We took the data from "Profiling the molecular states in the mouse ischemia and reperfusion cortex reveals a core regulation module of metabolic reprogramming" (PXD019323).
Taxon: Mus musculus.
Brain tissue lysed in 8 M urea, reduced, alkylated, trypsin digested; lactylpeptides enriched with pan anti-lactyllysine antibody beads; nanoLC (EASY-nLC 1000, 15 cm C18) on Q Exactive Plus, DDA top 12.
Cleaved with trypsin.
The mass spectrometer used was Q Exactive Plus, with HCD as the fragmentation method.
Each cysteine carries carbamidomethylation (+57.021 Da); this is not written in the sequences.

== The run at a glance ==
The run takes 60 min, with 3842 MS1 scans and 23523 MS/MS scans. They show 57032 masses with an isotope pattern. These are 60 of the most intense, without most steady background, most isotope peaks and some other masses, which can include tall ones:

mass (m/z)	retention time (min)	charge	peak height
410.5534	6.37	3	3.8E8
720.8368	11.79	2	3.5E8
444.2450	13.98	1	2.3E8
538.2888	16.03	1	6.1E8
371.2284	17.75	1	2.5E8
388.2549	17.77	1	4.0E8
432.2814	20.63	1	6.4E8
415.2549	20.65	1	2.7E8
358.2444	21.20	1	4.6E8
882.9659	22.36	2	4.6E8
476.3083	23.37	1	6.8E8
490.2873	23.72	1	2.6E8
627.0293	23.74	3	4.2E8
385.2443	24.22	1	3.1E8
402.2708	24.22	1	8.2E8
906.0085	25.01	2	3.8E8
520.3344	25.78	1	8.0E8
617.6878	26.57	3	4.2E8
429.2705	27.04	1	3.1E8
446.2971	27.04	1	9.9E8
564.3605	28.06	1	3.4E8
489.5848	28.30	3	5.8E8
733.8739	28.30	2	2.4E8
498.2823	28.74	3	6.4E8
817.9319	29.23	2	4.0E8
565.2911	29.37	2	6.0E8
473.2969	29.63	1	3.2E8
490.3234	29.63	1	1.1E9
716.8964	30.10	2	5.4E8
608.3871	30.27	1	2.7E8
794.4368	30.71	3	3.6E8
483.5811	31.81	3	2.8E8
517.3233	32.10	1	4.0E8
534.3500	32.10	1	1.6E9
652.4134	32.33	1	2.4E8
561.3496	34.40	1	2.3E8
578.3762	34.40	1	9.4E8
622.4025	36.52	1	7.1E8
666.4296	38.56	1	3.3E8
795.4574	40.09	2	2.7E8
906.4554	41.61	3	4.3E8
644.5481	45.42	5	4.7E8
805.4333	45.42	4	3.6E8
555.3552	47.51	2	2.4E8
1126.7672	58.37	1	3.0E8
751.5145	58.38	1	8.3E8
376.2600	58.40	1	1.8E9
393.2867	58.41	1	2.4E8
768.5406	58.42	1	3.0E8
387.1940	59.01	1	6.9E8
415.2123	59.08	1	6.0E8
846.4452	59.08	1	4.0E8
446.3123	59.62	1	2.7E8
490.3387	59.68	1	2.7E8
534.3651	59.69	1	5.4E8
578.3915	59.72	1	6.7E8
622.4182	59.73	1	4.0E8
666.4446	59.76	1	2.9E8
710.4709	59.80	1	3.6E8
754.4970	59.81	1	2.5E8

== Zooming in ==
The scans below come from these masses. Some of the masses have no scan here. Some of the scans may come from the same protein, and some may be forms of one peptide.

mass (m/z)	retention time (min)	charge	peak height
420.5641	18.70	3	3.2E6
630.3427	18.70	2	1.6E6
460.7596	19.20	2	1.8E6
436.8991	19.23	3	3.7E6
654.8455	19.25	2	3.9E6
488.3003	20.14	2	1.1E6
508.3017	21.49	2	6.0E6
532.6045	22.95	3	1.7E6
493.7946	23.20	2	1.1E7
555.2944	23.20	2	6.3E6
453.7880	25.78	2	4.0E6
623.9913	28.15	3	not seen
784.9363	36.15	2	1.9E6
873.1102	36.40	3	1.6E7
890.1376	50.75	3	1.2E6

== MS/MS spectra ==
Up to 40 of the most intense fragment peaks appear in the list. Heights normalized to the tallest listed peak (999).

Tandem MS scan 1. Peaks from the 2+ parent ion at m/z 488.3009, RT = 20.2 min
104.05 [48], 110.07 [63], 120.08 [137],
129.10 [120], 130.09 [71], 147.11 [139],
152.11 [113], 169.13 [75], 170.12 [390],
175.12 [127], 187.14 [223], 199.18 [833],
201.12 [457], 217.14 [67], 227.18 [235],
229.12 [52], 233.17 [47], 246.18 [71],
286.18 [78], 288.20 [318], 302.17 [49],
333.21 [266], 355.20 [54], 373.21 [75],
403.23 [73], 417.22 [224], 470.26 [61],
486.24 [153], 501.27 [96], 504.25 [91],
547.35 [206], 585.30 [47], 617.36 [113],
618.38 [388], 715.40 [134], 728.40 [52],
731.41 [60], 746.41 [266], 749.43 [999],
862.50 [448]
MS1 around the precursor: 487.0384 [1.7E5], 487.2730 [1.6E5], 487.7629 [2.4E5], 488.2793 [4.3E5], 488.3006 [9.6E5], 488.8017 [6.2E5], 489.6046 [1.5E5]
Suggested sequence: ILMAK[+86.0368]SVK
Conf.: probable, 90%
Other possibilities: none in contention
From: Histone-arginine methyltransferase CARM1 (Carm1, Q9WVG6)
Peak annotations: 104.05 = imm M, 129.10 = y1-H2O, 130.09 = y1-NH3, 147.11 = y1, 199.18 = a2, 227.18 = b2, 246.18 = y2, 286.18 = int AK[+86.0368], 302.17 = int K[+86.0368]S, 333.21 = y3, 355.20 = int AK[+86.0368]S-H2O, 373.21 = int AK[+86.0368]S, 417.22 = int MAK[+86.0368], 504.25 = int MAK[+86.0368]S, 547.35 = y4, 618.38 = y5, 749.43 = y6, 862.50 = y7

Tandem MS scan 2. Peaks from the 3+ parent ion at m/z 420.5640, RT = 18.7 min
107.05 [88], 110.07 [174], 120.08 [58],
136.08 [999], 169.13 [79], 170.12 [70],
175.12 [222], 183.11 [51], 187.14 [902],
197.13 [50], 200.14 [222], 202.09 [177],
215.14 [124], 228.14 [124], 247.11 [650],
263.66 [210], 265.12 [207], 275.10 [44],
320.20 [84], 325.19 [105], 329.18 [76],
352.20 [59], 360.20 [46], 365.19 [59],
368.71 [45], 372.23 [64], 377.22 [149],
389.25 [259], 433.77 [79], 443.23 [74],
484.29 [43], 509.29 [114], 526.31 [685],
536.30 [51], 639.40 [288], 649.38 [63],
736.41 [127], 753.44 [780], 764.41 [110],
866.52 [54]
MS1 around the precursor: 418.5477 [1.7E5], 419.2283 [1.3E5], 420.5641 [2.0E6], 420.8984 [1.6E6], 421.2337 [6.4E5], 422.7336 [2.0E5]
Suggested sequence: EYTINIHK[+86.0368]R
Conf.: probable, 90%
Other possibilities: none in contention
From: Large ribosomal subunit protein eL31 (Rpl31, P62900)
Peak annotations: 110.07 = imm H, 136.08 = imm Y, 175.12 = y1, 187.14 = int TI-CO, 197.13 = int TI-H2O, 200.14 = int IN-CO, 215.14 = int TI, 228.14 = int IN, 263.66 = y3 2+, 265.12 = a2, 275.10 = b2-H2O, 320.20 = y4 2+, 329.18 = int TIN, 352.20 = int HK[+86.0368], 365.19 = int NIH, 368.71 = y5-NH3 2+, 372.23 = y2-NH3, 377.22 = y5 2+, 389.25 = y2, 433.77 = y6 2+, 484.29 = y7 2+, 509.29 = y3-NH3, 526.31 = y3, 639.40 = y4, 736.41 = y5-NH3, 753.44 = y5, 866.52 = y6

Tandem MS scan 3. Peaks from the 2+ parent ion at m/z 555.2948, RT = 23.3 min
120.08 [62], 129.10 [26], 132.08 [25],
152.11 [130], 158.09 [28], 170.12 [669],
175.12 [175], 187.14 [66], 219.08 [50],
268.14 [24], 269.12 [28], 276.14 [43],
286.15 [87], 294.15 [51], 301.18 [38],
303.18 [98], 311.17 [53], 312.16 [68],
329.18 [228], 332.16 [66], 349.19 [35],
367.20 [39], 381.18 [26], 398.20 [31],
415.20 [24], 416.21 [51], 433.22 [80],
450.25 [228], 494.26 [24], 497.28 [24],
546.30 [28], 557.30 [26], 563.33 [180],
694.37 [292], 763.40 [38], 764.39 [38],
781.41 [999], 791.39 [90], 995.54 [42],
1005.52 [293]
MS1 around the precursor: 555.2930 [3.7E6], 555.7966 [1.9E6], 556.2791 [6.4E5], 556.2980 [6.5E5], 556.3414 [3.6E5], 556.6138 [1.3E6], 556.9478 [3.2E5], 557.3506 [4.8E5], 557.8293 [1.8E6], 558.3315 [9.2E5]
Suggested sequence: NK[+86.0368]SMLFQR
Conf.: probable, 90%
Other possibilities: none in contention
From: NADH dehydrogenase [ubiquinone] 1 beta subcomplex subunit 1 (Ndufb1, P0DN34)
Peak annotations: 120.08 = imm F, 158.09 = y1-NH3, 175.12 = y1, 219.08 = int SM, 276.14 = int FQ, 286.15 = y2-NH3, 301.18 = a2, 303.18 = y2, 311.17 = b2-H2O, 312.16 = b2-NH3, 329.18 = b2, 332.16 = int SML, 398.20 = b3-H2O, 433.22 = y3-NH3, 450.25 = y3, 546.30 = y4-NH3, 563.33 = y4, 694.37 = y5, 763.40 = y6-H2O, 781.41 = y6, 995.54 = y7

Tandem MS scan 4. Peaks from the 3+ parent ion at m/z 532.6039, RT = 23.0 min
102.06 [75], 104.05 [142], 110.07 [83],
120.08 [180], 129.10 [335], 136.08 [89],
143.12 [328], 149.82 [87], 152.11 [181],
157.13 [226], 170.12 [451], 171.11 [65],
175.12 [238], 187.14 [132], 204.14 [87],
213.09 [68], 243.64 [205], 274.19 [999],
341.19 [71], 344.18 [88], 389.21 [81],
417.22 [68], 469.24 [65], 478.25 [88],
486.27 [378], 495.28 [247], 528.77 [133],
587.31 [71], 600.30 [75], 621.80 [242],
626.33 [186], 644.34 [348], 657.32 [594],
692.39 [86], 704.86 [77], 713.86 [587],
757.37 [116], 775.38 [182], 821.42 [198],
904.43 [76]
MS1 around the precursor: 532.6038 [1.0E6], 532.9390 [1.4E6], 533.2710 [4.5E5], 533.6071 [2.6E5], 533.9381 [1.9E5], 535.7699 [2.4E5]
Suggested sequence: KFAMK[+86.0368]EMGTPDVR
Conf.: probable, 90%
Other possibilities: none in contention
From: Large ribosomal subunit protein eL31 (Rpl31, P62900)
Peak annotations: 102.06 = imm E, 104.05 = imm M, 120.08 = imm F, 175.12 = y1, 213.09 = int PD, 243.64 = y4 2+, 274.19 = y2, 344.18 = int K[+86.0368]E, 389.21 = y3, 417.22 = int AMK[+86.0368], 469.24 = y4-NH3, 478.25 = b4, 486.27 = y4, 587.31 = y5, 626.33 = y6-H2O, 644.34 = y6, 692.39 = b5, 757.37 = y7-H2O, 775.38 = y7, 821.42 = b6, 904.43 = y8

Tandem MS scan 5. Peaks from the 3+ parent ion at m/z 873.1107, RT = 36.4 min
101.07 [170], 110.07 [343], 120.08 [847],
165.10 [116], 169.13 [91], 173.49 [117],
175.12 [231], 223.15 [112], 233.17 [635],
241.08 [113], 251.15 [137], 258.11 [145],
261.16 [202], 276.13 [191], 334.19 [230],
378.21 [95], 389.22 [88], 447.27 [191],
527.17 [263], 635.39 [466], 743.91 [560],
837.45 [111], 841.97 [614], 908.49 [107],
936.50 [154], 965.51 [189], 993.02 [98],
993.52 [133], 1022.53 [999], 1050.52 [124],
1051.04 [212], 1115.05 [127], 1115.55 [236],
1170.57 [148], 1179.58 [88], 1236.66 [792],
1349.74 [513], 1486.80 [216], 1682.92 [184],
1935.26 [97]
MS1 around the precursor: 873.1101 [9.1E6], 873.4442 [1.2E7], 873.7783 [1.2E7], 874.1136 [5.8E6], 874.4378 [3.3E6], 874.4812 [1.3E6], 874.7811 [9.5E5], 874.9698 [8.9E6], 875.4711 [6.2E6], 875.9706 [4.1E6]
Suggested sequence: LFQEDNGMPVHLK[+86.0368]GGASDALLYR
Conf.: probable, 90%
Other possibilities: none in contention
From: Cytochrome c oxidase subunit 7A2, mitochondrial (Cox7a2, P48771)
Peak annotations: 101.07 = imm Q, 110.07 = imm H, 120.08 = imm F, 175.12 = y1, 223.15 = int HL-CO, 233.17 = a2, 251.15 = int HL, 258.11 = int QE, 261.16 = b2, 276.13 = int FQ, 334.19 = int PVH, 389.22 = b3, 447.27 = int PVHL, 635.39 = y5, 743.91 = y13 2+, 837.45 = y7, 841.97 = y15 2+, 908.49 = y8, 965.51 = y9, 993.02 = y18 2+, 993.52 = y18 2+ isotope, 1022.53 = y10, 1050.52 = y19 2+, 1115.05 = y20 2+, 1115.55 = y20 2+ isotope, 1170.57 = y21-NH3 2+, 1236.66 = y11, 1349.74 = y12, 1486.80 = y13, 1682.92 = y15

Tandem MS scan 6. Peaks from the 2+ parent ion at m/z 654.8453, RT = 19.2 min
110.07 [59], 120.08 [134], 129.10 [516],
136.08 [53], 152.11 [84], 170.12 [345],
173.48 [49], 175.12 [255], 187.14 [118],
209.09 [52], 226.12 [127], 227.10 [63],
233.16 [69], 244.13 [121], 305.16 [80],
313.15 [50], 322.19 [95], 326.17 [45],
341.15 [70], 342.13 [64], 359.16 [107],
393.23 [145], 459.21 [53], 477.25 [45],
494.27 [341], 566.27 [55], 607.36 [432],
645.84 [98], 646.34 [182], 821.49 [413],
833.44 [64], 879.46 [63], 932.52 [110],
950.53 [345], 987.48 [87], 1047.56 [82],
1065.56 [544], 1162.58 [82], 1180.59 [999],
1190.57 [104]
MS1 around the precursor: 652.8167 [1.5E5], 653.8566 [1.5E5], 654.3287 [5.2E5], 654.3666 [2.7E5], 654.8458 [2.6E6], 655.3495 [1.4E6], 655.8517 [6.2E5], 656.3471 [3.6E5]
Suggested sequence: KDDEK[+86.0368]LTAFR
Conf.: probable, 90%
Other possibilities: none in contention
From: NADH dehydrogenase [ubiquinone] 1 beta subcomplex subunit 1 (Ndufb1, P0DN34)
Peak annotations: 120.08 = imm F, 175.12 = y1, 226.12 = b2-H2O, 227.10 = b2-NH3, 244.13 = b2, 305.16 = y2-NH3, 322.19 = y2, 341.15 = b3-H2O, 342.13 = b3-NH3, 359.16 = b3, 393.23 = y3, 459.21 = int DEK[+86.0368], 477.25 = y4-NH3, 494.27 = y4, 607.36 = y5, 645.84 = precursor-H2O 2+, 646.34 = precursor-NH3 2+, 821.49 = y6, 932.52 = y7-H2O, 950.53 = y7, 1065.56 = y8, 1162.58 = y9-H2O, 1180.59 = y9

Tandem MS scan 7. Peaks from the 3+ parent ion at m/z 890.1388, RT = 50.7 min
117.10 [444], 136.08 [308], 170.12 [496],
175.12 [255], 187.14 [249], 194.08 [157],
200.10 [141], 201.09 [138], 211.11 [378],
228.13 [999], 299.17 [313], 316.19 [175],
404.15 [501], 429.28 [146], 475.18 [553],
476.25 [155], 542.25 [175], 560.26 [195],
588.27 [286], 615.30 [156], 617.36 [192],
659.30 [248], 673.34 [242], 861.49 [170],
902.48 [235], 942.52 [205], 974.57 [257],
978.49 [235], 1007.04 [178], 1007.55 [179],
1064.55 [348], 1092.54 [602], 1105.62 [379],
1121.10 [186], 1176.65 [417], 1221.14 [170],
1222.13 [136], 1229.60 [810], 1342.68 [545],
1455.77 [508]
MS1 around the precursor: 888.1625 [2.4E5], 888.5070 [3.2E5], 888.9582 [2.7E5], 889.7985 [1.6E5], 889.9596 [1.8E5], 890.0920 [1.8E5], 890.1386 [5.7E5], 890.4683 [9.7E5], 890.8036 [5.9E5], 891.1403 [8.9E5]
Suggested sequence: VQAELDETK[+86.0368]IILHNTMESLLER
Conf.: probable, 85%
Other possibilities: none in contention
From: Synaptobrevin homolog YKT6 (Ykt6, Q9CQW1)
Peak annotations: 175.12 = y1, 200.10 = int QA, 201.09 = int AE, 211.11 = b2-NH3, 228.13 = b2, 299.17 = b3, 316.19 = int TK[+86.0368], 429.28 = int TK[+86.0368]I, 560.26 = int DETK[+86.0368], 615.30 = y10 2+, 617.36 = y5, 942.52 = y15 2+, 978.49 = y8, 1007.04 = y16 2+, 1064.55 = y17 2+, 1092.54 = y9, 1121.10 = y18 2+, 1221.14 = y20 2+, 1229.60 = y10, 1342.68 = y11, 1455.77 = y12

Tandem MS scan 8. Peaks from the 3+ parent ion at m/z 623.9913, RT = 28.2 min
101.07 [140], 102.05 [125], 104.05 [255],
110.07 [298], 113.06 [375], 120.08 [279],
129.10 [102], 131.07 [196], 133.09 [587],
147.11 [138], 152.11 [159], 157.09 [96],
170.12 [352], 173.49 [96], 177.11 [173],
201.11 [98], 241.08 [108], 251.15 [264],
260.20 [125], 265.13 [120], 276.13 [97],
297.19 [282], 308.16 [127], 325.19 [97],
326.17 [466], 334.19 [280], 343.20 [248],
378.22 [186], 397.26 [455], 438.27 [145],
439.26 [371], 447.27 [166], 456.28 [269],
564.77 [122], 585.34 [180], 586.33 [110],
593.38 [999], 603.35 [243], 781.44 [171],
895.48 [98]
Suggested sequence: QK[+86.0368]LFQEDNGMPVHLK
Conf.: probable, 90%
Other possibilities: none in contention
From: Cytochrome c oxidase subunit 7A2, mitochondrial (Cox7a2, P48771)
Peak annotations: 101.07 = a1, 102.05 = imm E, 104.05 = imm M, 110.07 = imm H, 120.08 = imm F, 129.10 = y1-H2O, 147.11 = y1, 251.15 = int HL, 260.20 = y2, 276.13 = int FQ, 297.19 = y5 2+, 325.19 = b2-H2O, 326.17 = b2-NH3, 334.19 = int PVH, 343.20 = b2, 397.26 = y3, 438.27 = b3-H2O, 439.26 = b3-NH3, 447.27 = int PVHL, 456.28 = b3, 564.77 = b9-H2O 2+, 585.34 = b4-H2O, 593.38 = y5, 603.35 = b4, 781.44 = y7, 895.48 = y8

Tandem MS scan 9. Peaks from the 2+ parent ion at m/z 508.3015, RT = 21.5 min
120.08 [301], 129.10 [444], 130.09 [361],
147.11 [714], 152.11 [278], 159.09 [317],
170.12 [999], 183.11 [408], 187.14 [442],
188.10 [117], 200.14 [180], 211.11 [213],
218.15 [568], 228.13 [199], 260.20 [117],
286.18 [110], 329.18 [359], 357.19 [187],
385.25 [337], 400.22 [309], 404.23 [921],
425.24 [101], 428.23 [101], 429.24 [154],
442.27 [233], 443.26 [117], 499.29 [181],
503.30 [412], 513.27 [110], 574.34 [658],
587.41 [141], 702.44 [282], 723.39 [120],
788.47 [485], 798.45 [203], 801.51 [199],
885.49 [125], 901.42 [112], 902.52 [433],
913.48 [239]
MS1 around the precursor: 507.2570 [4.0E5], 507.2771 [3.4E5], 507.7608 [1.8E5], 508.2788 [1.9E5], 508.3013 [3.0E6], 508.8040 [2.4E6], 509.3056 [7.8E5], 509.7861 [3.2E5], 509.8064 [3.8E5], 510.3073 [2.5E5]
Suggested sequence: LNK[+86.0368]AVWAK
Conf.: probable, 90%
Other possibilities: none in contention
From: Large ribosomal subunit protein eL31 (Rpl31, P62900)
Peak annotations: 129.10 = y1-H2O, 130.09 = y1-NH3, 147.11 = y1, 159.09 = imm W, 200.14 = a2, 211.11 = b2-NH3, 218.15 = y2, 228.13 = b2, 286.18 = int K[+86.0368]A, 329.18 = int NK[+86.0368], 357.19 = int AVW, 385.25 = int K[+86.0368]AV, 400.22 = int NK[+86.0368]A, 404.23 = y3, 425.24 = b3-NH3, 442.27 = b3, 499.29 = precursor-H2O 2+, 503.30 = y4, 574.34 = y5, 788.47 = y6, 798.45 = b6, 885.49 = y7-NH3, 902.52 = y7

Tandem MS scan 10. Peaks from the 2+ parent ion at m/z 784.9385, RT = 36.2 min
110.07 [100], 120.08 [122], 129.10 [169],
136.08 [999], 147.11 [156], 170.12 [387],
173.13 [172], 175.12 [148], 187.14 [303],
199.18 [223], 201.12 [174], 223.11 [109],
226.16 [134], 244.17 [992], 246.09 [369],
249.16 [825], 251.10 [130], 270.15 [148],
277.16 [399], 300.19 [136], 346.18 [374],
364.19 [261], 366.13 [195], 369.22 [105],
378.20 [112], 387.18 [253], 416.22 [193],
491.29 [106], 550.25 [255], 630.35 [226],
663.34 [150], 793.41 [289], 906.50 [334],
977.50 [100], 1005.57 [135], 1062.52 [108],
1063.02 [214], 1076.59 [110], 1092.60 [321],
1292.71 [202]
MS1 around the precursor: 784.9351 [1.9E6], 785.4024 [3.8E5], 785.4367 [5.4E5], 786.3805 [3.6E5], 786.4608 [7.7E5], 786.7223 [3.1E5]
Suggested sequence: LYSLSVLYK[+86.0368]GDPK
Conf.: probable, 90%
Other possibilities: none in contention
From: Synaptobrevin homolog YKT6 (Ykt6, Q9CQW1)
Peak annotations: 129.10 = y1-H2O, 136.08 = imm Y, 147.11 = y1, 173.13 = int SL-CO, 201.12 = int SL, 223.11 = int YS-CO, 226.16 = y2-H2O, 244.17 = y2, 249.16 = a2, 251.10 = int YS, 277.16 = b2, 300.19 = int LSV, 346.18 = b3-H2O, 364.19 = b3, 378.20 = int YK[+86.0368], 416.22 = y4, 491.29 = int LYK[+86.0368], 550.25 = int YK[+86.0368]GD, 630.35 = y5, 793.41 = y6, 906.50 = y7, 1005.57 = y8, 1092.60 = y9, 1292.71 = y11

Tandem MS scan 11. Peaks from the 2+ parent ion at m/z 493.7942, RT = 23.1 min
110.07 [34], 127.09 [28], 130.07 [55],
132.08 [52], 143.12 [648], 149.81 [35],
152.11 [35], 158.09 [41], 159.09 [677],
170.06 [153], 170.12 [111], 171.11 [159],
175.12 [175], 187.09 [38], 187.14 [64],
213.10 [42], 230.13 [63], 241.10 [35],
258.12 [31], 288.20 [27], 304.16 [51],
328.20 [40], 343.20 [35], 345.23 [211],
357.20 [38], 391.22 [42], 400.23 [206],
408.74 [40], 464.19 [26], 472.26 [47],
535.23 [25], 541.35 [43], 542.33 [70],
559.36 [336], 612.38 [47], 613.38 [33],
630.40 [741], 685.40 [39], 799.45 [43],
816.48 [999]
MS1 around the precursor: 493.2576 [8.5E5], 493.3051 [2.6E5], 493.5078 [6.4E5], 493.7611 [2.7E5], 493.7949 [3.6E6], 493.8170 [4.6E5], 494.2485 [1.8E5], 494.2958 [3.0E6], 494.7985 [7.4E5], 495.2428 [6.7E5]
Suggested sequence: AVWAK[+86.0368]GIR
Conf.: probable, 90%
Other possibilities: none in contention
From: Large ribosomal subunit protein eL31 (Rpl31, P62900)
Peak annotations: 143.12 = a2, 158.09 = y1-NH3, 159.09 = imm W, 171.11 = b2, 175.12 = y1, 230.13 = int WA-CO, 258.12 = int WA, 288.20 = y2, 328.20 = y3-NH3, 343.20 = int AK[+86.0368]G, 345.23 = y3, 357.20 = b3, 400.23 = y6-NH3 2+, 408.74 = y6 2+, 472.26 = int WAK[+86.0368], 541.35 = y4-H2O, 542.33 = y4-NH3, 559.36 = y4, 630.40 = y5, 799.45 = y6-NH3, 816.48 = y6

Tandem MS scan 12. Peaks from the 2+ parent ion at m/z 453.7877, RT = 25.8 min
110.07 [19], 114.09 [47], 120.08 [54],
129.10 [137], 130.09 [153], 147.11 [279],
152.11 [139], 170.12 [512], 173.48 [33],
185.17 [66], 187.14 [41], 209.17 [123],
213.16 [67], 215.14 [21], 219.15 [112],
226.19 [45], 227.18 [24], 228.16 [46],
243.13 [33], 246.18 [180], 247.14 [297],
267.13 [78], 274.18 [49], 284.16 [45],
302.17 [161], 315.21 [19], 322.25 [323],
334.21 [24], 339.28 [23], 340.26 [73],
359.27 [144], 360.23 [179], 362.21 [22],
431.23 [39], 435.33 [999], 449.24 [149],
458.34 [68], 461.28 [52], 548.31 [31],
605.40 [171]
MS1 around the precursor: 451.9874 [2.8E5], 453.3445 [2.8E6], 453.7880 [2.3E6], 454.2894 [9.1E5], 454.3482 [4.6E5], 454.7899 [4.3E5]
Suggested sequence: SK[+86.0368]FVLVK
Conf.: probable, 90%
Other possibilities: none in contention
From: Endoplasmic reticulum resident protein 29 (Erp29, P57759)
Peak annotations: 120.08 = imm F, 129.10 = y1-H2O, 130.09 = y1-NH3, 147.11 = y1, 246.18 = y2, 274.18 = a2, 284.16 = b2-H2O, 302.17 = b2, 359.27 = y3, 360.23 = int FVL, 431.23 = b3-H2O, 449.24 = b3, 458.34 = y4, 461.28 = int K[+86.0368]FV, 548.31 = b4, 605.40 = y5

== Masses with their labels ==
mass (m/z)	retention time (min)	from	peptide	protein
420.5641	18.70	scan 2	EYTINIHK[+86.0368]R	Rpl31
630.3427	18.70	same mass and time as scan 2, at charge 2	EYTINIHK[+86.0368]R	Rpl31
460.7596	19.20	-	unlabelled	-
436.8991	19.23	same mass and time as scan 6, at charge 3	KDDEK[+86.0368]LTAFR	Ndufb1
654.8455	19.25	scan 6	KDDEK[+86.0368]LTAFR	Ndufb1
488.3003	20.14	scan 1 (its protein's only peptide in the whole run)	ILMAK[+86.0368]SVK	Carm1 (rests on one peptide)
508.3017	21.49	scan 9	LNK[+86.0368]AVWAK	Rpl31
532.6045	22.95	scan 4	KFAMK[+86.0368]EMGTPDVR	Rpl31
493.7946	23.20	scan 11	AVWAK[+86.0368]GIR	Rpl31
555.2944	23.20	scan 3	NK[+86.0368]SMLFQR	Ndufb1
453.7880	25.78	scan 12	SK[+86.0368]FVLVK	Erp29
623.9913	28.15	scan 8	QK[+86.0368]LFQEDNGMPVHLK	Cox7a2
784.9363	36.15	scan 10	LYSLSVLYK[+86.0368]GDPK	Ykt6
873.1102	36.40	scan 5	LFQEDNGMPVHLK[+86.0368]GGASDALLYR	Cox7a2
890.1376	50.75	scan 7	VQAELDETK[+86.0368]IILHNTMESLLER	Ykt6

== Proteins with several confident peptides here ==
- Scans 2, 4, 9 and 11: 4 peptides of Large ribosomal subunit protein eL31 (Rpl31, P62900). These scans cover residues 24-32, 51-63 and 68-78 of its 125 residues.
- Scans 3 and 6: 2 peptides of NADH dehydrogenase [ubiquinone] 1 beta subcomplex subunit 1 (Ndufb1, P0DN34). These scans cover residues 29-46 of its 57 residues.
- Scans 5 and 8: 2 peptides of Cytochrome c oxidase subunit 7A2, mitochondrial (Cox7a2, P48771). These scans cover residues 32-56 of its 83 residues.
- Scans 7 and 10: 2 peptides of Synaptobrevin homolog YKT6 (Ykt6, Q9CQW1). These scans cover residues 3-15 and 142-163 of its 198 residues.